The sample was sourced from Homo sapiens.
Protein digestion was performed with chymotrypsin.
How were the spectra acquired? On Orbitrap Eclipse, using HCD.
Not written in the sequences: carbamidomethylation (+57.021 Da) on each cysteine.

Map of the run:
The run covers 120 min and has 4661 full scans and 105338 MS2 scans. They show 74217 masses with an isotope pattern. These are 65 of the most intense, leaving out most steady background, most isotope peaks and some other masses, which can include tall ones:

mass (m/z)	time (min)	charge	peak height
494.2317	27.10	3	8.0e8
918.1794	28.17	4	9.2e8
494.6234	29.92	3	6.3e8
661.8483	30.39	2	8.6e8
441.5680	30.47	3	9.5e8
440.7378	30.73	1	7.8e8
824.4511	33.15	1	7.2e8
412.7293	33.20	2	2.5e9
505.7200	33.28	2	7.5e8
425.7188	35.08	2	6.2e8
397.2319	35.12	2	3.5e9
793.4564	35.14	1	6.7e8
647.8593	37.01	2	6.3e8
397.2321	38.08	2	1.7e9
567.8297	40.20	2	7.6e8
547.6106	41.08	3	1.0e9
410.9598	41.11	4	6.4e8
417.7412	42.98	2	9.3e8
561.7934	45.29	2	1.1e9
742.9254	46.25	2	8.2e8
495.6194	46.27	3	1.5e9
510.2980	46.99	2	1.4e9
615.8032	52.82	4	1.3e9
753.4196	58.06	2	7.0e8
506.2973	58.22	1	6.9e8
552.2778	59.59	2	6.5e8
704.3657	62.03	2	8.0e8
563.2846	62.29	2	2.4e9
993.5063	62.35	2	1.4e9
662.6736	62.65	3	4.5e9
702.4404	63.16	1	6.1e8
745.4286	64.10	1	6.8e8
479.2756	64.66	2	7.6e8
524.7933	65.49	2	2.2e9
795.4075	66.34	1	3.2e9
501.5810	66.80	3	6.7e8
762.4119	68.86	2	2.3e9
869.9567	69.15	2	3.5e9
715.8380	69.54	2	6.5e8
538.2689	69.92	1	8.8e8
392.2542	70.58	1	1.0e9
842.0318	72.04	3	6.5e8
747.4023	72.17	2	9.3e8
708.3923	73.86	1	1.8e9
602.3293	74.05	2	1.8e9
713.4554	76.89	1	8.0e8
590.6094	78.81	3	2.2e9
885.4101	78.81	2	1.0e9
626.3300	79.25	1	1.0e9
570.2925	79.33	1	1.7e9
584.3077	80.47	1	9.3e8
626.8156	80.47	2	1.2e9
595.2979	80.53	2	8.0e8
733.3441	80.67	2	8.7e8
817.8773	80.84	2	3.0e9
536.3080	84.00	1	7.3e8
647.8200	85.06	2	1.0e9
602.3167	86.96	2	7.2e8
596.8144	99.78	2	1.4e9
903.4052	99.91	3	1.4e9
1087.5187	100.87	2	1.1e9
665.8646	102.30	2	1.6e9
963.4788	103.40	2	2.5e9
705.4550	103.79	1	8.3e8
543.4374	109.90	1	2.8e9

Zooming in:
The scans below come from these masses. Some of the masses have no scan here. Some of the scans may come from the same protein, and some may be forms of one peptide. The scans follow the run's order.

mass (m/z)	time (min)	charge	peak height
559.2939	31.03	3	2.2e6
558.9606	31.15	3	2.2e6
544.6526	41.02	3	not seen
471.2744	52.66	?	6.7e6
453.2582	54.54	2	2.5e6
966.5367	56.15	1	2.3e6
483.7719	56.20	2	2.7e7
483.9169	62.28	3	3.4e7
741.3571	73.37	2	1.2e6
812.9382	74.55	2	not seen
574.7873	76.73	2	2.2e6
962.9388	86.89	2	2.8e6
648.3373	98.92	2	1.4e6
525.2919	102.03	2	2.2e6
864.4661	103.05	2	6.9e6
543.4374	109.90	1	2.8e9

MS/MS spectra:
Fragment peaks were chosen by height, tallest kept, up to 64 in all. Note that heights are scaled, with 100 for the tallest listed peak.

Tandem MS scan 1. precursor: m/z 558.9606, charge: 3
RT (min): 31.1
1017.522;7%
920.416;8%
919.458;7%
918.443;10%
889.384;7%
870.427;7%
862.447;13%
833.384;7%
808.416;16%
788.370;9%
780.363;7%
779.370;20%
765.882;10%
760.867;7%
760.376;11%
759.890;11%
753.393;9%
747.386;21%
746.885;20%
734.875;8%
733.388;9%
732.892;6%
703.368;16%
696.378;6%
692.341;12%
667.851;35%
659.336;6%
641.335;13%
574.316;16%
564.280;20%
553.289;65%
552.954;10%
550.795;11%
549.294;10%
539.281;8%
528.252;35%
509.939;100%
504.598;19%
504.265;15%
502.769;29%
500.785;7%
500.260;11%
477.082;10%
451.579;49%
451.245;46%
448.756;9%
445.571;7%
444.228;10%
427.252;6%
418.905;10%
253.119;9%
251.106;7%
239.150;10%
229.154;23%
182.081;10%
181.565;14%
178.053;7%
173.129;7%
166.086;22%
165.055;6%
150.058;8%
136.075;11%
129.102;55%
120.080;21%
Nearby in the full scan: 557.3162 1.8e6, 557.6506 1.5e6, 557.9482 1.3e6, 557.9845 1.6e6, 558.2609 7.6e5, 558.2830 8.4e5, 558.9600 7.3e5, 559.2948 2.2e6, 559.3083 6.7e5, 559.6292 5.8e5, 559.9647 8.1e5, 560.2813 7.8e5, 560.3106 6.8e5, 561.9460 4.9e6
Labelled peaks:
166.086  y(1)
253.119  y(2)
692.341  y(6)
779.370  y(7)
574.316  y(10)(2+)
759.890  y(13)(2+)
528.252  b(4)
641.335  b(5)
448.756  b(7)(2+)
918.443  y(8)-NH3
1017.522  y(9)-NH3
667.851  b(11)-NH3(2+)
703.368  b(12)-NH3(2+)
746.885  b(13)-NH3(2+)
500.260  a(4)
552.954  prec-H2O(3+)
553.289  prec-NH3(3+)
120.080  imm(F)
747.386  b(13)-NH3(2+) iso1
First choice: RQNEIVRSPRDASF
P(correct): 0.99
Other possibilities: n/a
From: Isoform 2 of Oxysterol-binding protein-related protein 6 (OSBPL6, Q9BZF3-2) (or a close relative)

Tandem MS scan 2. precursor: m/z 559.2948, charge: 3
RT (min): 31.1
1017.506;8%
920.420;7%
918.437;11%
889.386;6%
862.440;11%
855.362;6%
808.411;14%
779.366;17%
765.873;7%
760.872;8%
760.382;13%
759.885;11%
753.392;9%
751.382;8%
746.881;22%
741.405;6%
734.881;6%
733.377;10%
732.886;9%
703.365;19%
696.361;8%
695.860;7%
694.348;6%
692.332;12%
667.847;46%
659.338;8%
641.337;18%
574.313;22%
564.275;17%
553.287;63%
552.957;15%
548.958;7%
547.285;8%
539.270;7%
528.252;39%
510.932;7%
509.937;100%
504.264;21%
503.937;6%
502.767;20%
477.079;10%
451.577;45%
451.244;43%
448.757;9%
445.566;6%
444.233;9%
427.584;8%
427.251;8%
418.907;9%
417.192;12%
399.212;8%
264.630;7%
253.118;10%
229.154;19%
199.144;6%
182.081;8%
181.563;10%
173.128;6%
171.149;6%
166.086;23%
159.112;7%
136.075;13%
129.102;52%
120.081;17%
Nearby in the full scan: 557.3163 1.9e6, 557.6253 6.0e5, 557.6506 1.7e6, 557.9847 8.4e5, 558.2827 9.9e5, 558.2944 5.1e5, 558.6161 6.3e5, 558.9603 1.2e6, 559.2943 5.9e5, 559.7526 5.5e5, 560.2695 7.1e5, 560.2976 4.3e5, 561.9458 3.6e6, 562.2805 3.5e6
Labelled peaks:
166.086  y(1)
253.118  y(2)
692.332  y(6)
779.366  y(7)
574.313  y(10)(2+)
695.860  y(12)(2+)
759.885  y(13)(2+)
399.212  b(3)
528.252  b(4)
264.630  b(4)(2+)
641.337  b(5)
448.757  b(7)(2+)
918.437  y(8)-NH3
1017.506  y(9)-NH3
667.847  b(11)-NH3(2+)
703.365  b(12)-NH3(2+)
746.881  b(13)-NH3(2+)
552.957  prec-H2O(3+)
553.287  prec-NH3(3+)
120.081  imm(F)
696.361  y(12)(2+) iso1
760.382  y(13)(2+) iso1
First choice: RQNEIVRSPRDASF selected as M+1
P(correct): 0.99
Other possibilities: n/a
From: Isoform 2 of Oxysterol-binding protein-related protein 6 (OSBPL6, Q9BZF3-2) (or a close relative)

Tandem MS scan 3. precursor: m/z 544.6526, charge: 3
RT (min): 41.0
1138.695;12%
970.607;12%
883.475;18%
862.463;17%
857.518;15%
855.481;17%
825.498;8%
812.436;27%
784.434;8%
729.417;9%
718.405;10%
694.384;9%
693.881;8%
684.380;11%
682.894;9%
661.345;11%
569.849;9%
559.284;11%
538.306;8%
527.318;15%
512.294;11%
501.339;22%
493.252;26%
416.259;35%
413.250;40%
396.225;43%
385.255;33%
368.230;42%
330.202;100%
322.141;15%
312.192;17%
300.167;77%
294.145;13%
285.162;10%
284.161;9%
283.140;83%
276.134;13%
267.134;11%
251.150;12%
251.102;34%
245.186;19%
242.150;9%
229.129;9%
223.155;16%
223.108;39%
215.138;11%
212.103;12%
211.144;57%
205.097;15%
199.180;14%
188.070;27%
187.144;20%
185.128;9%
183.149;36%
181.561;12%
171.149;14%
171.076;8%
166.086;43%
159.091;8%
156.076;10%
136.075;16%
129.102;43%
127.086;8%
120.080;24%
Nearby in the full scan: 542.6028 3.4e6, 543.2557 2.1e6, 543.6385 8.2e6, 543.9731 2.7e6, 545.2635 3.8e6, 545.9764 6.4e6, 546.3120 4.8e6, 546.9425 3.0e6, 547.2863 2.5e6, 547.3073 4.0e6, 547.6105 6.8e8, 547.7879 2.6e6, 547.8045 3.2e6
Labelled peaks:
245.186  y(2)
729.417  y(6)
857.518  y(7)
970.607  y(8)
1138.695  y(10)
569.849  y(10)(2+)
251.150  b(2)
493.252  b(4)
661.345  b(6)
693.881  b(12)(2+)
223.155  a(2)
694.384  b(12)(2+) iso1
First choice: HINQPALKQREAIL selected as M+1
P(correct): 0.90
Other possibilities: n/a
From: Outer mitochondrial transmembrane helix translocase (ATAD1, Q8NBU5)

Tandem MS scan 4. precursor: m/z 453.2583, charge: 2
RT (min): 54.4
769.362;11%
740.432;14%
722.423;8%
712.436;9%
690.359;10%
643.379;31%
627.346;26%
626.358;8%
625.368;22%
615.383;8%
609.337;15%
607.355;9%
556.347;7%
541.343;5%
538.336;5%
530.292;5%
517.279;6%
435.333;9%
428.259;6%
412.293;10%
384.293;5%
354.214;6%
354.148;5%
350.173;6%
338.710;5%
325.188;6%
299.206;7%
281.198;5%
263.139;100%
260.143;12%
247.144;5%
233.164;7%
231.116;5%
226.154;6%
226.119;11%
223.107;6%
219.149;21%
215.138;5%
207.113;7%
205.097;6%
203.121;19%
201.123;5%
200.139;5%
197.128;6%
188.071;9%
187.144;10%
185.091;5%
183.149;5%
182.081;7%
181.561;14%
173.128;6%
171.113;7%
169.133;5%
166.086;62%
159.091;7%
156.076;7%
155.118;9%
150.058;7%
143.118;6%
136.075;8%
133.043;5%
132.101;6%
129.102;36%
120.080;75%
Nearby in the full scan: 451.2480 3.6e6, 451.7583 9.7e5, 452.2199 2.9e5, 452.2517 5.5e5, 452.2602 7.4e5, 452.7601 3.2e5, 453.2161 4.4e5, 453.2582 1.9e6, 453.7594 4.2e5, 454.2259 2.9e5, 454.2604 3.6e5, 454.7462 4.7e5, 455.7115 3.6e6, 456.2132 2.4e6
Labelled peaks:
166.086  y(1)
263.139  y(2)
350.173  y(3)
200.139  b(2)
299.206  b(3)
412.293  b(4)
556.347  b(6)
643.379  b(7)
740.432  b(8)
281.198  b(3)-H2O
226.154  b(5)-H2O(2+)
538.336  b(6)-H2O
625.368  b(7)-H2O
626.358  b(7)-NH3
722.423  b(8)-H2O
615.383  a(7)
712.436  a(8)
143.118  int AV-CO
171.113  int AV
185.091  int SP
120.080  imm(F)
First choice: KAVLGSSPF
P(correct): 0.99
Other possibilities: n/a
From: Atypical kinase COQ8A, mitochondrial (COQ8A, Q8NI60)

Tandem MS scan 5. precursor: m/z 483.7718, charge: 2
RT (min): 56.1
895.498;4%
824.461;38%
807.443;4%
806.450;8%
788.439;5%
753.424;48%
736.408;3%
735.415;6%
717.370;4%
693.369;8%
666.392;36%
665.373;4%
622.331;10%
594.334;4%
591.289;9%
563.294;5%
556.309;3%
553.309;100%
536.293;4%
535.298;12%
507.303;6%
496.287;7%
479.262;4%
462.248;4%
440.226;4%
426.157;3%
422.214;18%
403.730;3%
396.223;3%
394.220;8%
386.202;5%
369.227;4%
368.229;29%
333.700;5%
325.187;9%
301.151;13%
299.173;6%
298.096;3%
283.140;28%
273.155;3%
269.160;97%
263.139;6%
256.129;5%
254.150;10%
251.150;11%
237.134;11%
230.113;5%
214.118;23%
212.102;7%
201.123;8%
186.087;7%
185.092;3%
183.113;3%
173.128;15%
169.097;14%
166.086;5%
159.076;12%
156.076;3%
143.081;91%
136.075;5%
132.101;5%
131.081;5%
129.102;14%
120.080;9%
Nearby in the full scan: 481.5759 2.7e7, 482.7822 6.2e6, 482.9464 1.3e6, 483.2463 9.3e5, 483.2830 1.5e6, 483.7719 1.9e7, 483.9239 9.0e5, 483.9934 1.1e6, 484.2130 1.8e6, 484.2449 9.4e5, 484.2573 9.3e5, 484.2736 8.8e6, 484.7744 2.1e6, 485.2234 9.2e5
Labelled peaks:
132.101  y(1)
269.160  y(2)
368.229  y(3)
496.287  y(4)
553.309  y(5)
666.392  y(6)
333.700  y(6)(2+)
753.424  y(7)
824.461  y(8)
895.498  y(9)
143.081  b(2)
214.118  b(3)
301.151  b(4)
251.150  y(2)-H2O
479.262  y(4)-NH3
325.187  y(6)-NH3(2+)
735.415  y(7)-H2O
806.450  y(8)-H2O
807.443  y(8)-NH3
403.730  y(8)-H2O(2+)
283.140  b(4)-H2O
396.223  b(5)-H2O
273.155  a(4)
131.081  int AS-CO
159.076  int AS
173.128  int SI-CO
183.113  int SI-H2O
186.087  int GQ
201.123  int SI
212.102  int AAS-H2O
230.113  int AAS
237.134  int VH
299.173  int IGQ
386.202  int SIGQ
422.214  int GQVH
First choice: AAASIGQVHL
P(correct): 0.99
Other possibilities: n/a
From: Atypical kinase COQ8A, mitochondrial (COQ8A, Q8NI60)

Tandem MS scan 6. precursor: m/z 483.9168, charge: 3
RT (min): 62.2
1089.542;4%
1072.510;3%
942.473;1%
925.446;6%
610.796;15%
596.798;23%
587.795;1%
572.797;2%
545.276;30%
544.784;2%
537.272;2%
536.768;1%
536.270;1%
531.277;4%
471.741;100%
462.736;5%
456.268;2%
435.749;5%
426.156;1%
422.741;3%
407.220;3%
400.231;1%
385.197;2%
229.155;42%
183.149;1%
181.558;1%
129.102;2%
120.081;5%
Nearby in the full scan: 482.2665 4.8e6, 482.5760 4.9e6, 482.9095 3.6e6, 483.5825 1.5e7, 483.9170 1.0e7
Labelled peaks:
229.155  y(2)
942.473  b(8)
471.741  b(8)(2+)
1089.542  b(9)
545.276  b(9)(2+)
610.796  b(10)(2+)
925.446  b(8)-NH3
462.736  b(8)-H2O(2+)
1072.510  b(9)-NH3
536.270  b(9)-H2O(2+)
120.081  imm(F)
536.768  b(9)-H2O(2+) iso1
First choice: ERVRQSADFMPL selected as M+1
P(correct): 0.90
Other possibilities: n/a
From: Atypical kinase COQ8A, mitochondrial (COQ8A, Q8NI60)

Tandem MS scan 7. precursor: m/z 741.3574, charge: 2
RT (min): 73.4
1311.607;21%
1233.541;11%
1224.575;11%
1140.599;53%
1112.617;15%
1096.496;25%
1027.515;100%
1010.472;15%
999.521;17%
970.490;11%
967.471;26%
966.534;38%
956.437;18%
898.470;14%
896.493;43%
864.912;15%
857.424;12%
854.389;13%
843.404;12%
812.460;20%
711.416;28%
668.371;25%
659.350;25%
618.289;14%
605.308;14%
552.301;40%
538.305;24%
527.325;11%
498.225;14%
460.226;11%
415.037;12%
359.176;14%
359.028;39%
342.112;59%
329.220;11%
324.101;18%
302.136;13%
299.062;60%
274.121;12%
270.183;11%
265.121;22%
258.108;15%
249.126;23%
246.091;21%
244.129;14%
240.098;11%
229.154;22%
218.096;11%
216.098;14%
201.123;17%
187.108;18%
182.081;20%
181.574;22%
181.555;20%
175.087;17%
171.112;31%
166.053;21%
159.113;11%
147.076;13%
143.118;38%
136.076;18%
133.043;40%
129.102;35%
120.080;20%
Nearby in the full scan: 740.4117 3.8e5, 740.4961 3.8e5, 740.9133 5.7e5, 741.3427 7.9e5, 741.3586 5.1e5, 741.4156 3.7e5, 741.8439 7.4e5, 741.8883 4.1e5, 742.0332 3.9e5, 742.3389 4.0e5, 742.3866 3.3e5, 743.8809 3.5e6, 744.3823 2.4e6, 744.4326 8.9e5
Labelled peaks:
182.081  y(1)
342.112  y(2)
854.389  y(6)
967.471  y(7)
1096.496  y(8)
1224.575  y(9)
1311.607  y(10)
171.112  b(2)
898.470  b(8)
1027.515  b(9)
1140.599  b(10)
324.101  y(2)-H2O
498.225  b(5)-NH3
1010.472  b(9)-NH3
143.118  a(2)
999.521  a(9)
133.043  imm(C(cam))
136.076  imm(Y)
First choice: GLSQEIRNEICY
P(correct): 0.99
Other possibilities: n/a
From: Atypical kinase COQ8A, mitochondrial (COQ8A, Q8NI60)

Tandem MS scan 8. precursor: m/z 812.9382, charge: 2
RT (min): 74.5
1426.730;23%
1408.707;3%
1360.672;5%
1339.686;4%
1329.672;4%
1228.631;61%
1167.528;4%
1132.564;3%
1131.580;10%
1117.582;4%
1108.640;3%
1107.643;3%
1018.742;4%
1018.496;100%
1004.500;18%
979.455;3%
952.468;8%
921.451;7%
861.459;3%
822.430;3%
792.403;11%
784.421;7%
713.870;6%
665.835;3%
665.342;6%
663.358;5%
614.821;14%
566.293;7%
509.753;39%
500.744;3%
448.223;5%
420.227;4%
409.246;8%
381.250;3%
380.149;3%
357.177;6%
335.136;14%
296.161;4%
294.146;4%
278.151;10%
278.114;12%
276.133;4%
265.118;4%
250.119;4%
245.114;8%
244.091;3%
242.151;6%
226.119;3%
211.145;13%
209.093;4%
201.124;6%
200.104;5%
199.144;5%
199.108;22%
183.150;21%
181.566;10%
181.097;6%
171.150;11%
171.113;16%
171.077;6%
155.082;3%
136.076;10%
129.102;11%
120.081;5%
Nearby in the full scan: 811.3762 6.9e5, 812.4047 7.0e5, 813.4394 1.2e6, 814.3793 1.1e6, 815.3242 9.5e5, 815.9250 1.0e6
Labelled peaks:
663.358  y(5)
792.403  y(6)
921.451  y(7)
1018.496  y(8)
509.753  y(8)(2+)
1131.580  y(9)
566.293  y(9)(2+)
1228.631  y(10)
614.821  y(10)(2+)
1329.672  y(11)
665.342  y(11)(2+)
1426.730  y(12)
713.870  y(12)(2+)
199.144  b(2)
500.744  y(8)-H2O(2+)
1408.707  y(12)-H2O
171.150  a(2)
171.113  int PT-CO
181.097  int PT-H2O
183.150  int PL-CO
199.108  int PT
211.145  int PL
244.091  int EN
278.151  int PTP-H2O
296.161  int PTP
409.246  int PTPL
120.081  imm(F)
First choice: VVPTPLPEENVQRF
P(correct): 0.98
Other possibilities: n/a
From: Myotubularin-related protein 12 (MTMR12, Q9C0I1)

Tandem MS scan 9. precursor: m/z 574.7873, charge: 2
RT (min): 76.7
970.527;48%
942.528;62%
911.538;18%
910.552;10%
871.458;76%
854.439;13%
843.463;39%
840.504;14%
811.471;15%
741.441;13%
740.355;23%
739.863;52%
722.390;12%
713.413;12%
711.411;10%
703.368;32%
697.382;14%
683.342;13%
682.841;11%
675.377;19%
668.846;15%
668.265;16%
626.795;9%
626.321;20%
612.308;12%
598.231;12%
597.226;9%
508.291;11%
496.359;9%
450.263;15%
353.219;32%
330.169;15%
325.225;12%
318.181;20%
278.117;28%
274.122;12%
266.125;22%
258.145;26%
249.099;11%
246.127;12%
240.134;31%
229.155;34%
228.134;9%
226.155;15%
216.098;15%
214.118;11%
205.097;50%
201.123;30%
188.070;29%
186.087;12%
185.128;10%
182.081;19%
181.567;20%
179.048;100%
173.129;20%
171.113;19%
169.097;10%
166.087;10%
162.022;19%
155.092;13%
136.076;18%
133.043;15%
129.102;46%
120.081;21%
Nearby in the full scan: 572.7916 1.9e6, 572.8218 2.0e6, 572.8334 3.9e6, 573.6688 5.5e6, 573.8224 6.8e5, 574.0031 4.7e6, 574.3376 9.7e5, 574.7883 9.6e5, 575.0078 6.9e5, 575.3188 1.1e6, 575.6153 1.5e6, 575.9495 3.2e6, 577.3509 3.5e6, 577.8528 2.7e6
Labelled peaks: none
First choice: no confident match

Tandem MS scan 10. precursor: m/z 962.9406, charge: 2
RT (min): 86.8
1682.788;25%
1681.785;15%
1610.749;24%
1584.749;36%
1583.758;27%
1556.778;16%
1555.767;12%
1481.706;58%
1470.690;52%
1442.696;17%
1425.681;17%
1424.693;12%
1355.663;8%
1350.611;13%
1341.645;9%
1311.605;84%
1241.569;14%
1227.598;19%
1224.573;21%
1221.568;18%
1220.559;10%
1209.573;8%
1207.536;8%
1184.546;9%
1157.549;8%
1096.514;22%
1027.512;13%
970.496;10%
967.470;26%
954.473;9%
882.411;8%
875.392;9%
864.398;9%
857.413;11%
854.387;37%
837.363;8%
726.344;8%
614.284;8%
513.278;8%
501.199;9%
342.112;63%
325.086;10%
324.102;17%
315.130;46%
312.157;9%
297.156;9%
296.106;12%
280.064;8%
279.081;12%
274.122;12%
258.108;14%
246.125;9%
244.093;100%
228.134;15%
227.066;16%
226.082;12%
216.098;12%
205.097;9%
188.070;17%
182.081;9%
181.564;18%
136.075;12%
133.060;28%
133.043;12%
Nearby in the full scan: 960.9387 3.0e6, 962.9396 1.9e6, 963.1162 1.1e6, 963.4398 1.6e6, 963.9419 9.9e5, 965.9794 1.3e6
Compared with scan 7, this peptide measures about 443.17 Da heavier. Recurring here: that scan's y(1), y(2), y(6), y(7), y(8), y(9) and y(10). Shifted by that mass: scan 7's b(2) to 614.284 (b(6) here), b(8) to 1341.645 (b(12) here), b(9) to 1470.690 (b(13) here), b(10) to 1583.758 (b(14) here).
Labelled peaks:
182.081  y(1)
342.112  y(2)
854.387  y(6)
967.470  y(7)
1096.514  y(8)
1224.573  y(9)
1311.605  y(10)
1424.693  y(11)
1481.706  y(12)
1610.749  y(13)
1681.785  y(14)
244.093  b(2)
315.130  b(3)
501.199  b(5)
614.284  b(6)
1227.598  b(11)
1341.645  b(12)
1470.690  b(13)
1583.758  b(14)
324.102  y(2)-H2O
837.363  y(6)-NH3
1207.536  y(9)-NH3
226.082  b(2)-H2O
227.066  b(2)-NH3
1209.573  b(11)-H2O
216.098  a(2)
1442.696  a(13)
1555.767  a(14)
258.108  int QE
274.122  int IC
513.278  int EIRN
133.043  imm(C(cam))
136.075  imm(Y)
1556.778  a(14) iso1
1584.749  b(14) iso1
1682.788  y(14) iso1
First choice: DQAEGLSQEIRNEICY
P(correct): 0.99
Other possibilities: n/a
From: Atypical kinase COQ8A, mitochondrial (COQ8A, Q8NI60)

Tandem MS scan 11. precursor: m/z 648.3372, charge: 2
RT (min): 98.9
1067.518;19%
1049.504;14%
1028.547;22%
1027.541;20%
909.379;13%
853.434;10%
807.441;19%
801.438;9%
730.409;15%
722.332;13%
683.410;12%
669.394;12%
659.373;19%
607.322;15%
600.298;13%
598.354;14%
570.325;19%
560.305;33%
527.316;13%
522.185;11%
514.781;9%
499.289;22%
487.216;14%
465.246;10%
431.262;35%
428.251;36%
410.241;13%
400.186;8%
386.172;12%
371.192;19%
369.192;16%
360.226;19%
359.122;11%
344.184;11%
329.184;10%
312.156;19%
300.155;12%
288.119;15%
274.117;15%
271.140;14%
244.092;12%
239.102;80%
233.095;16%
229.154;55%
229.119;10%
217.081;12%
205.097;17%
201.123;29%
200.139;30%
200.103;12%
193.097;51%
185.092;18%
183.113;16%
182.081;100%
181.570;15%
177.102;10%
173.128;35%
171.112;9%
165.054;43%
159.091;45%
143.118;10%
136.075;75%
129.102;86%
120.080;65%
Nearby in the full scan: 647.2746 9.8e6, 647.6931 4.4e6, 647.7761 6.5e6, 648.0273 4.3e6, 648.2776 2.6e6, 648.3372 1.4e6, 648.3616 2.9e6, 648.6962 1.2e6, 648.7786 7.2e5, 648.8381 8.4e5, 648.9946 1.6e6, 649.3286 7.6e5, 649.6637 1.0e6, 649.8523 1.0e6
Labelled peaks: none
First choice: no confident match

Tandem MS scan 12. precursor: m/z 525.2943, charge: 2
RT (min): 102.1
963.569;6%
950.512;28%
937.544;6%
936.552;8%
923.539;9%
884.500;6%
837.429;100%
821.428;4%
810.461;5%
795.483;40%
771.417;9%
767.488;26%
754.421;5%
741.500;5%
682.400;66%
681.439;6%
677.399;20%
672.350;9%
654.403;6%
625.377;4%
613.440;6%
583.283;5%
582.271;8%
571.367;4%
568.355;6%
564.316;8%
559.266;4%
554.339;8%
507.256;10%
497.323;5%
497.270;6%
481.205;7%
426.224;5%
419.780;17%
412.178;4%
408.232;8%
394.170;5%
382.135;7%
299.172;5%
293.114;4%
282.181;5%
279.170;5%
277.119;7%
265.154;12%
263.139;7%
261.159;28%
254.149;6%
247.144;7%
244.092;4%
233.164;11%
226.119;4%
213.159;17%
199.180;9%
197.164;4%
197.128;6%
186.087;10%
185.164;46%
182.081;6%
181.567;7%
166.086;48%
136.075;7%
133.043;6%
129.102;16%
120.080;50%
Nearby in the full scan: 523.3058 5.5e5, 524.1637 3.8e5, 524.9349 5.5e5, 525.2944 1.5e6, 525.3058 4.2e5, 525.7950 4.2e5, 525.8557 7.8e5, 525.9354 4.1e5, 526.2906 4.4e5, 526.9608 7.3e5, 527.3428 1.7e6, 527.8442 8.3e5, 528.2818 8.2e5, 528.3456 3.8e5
Labelled peaks:
166.086  y(1)
279.170  y(2)
564.316  y(4)
677.399  y(5)
837.429  y(6)
950.512  y(7)
213.159  b(2)
771.417  b(6)
884.500  b(7)
261.159  y(2)-H2O
185.164  a(2)
559.266  int CLRE
120.080  imm(F)
133.043  imm(C(cam))
First choice: VLCLRELF
P(correct): 0.99
Other possibilities: n/a
From: Atypical kinase COQ8A, mitochondrial (COQ8A, Q8NI60)

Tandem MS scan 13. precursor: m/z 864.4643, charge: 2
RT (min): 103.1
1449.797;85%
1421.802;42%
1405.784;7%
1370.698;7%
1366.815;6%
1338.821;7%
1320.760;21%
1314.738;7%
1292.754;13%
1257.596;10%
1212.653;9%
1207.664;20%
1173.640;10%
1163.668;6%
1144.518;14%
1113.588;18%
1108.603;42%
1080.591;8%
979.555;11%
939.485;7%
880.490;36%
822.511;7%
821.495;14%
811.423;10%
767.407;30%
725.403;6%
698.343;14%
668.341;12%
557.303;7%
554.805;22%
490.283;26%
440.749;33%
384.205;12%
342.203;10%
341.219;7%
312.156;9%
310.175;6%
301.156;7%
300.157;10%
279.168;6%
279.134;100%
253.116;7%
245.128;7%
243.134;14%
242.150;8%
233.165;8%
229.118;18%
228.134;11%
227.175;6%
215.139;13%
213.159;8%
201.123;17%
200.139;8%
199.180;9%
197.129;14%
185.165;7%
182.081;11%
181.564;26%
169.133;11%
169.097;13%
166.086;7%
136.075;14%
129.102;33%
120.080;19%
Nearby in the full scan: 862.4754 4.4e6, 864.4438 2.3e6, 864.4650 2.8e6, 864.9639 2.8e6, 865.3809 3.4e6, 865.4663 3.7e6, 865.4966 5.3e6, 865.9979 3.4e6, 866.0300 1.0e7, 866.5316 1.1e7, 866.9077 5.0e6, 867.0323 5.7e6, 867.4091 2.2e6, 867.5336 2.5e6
Labelled peaks:
182.081  y(1)
279.134  y(2)
668.341  b(6)
767.407  b(7)
384.205  b(7)(2+)
880.490  b(8)
440.749  b(8)(2+)
979.555  b(9)
490.283  b(9)(2+)
1108.603  b(10)
554.805  b(10)(2+)
1207.664  b(11)
1320.760  b(12)
1449.797  b(13)
725.403  b(13)(2+)
1292.754  a(12)
1421.802  a(13)
185.165  int VI-CO
201.123  int EV-CO
213.159  int VI
215.139  int LE-CO
229.118  int EV
243.134  int LE
342.203  int EVI
136.075  imm(Y)
First choice: RSTPPEVIVEVLEPY
P(correct): 0.99
Other possibilities: n/a
From: RNA-binding protein 6 (RBM6, P78332)

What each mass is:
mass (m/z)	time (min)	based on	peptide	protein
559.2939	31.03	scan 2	RQNEIVRSPRDASF selected as M+1	OSBPL6 (or a close relative)
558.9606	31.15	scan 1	RQNEIVRSPRDASF	OSBPL6 (or a close relative)
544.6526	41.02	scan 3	HINQPALKQREAIL selected as M+1	ATAD1
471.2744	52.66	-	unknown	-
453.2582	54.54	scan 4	KAVLGSSPF	COQ8A
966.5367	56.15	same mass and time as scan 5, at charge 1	AAASIGQVHL	COQ8A
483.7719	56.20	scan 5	AAASIGQVHL	COQ8A
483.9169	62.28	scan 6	ERVRQSADFMPL selected as M+1	COQ8A
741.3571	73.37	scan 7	GLSQEIRNEICY	COQ8A
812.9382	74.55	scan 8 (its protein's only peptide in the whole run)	VVPTPLPEENVQRF	MTMR12 (rests on one peptide)
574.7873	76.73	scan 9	unknown	-
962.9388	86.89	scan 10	DQAEGLSQEIRNEICY	COQ8A
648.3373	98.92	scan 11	unknown	-
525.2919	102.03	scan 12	VLCLRELF	COQ8A
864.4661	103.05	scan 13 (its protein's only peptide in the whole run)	RSTPPEVIVEVLEPY	RBM6 (rests on one peptide)
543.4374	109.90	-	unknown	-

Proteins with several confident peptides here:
- Scans 4, 5, 6, 7, 10 and 12: 6 peptides of Atypical kinase COQ8A, mitochondrial (COQ8A, Q8NI60). These scans cover residues 246-254, 298-309, 337-346, 454-469 and 473-480 of its 647 residues.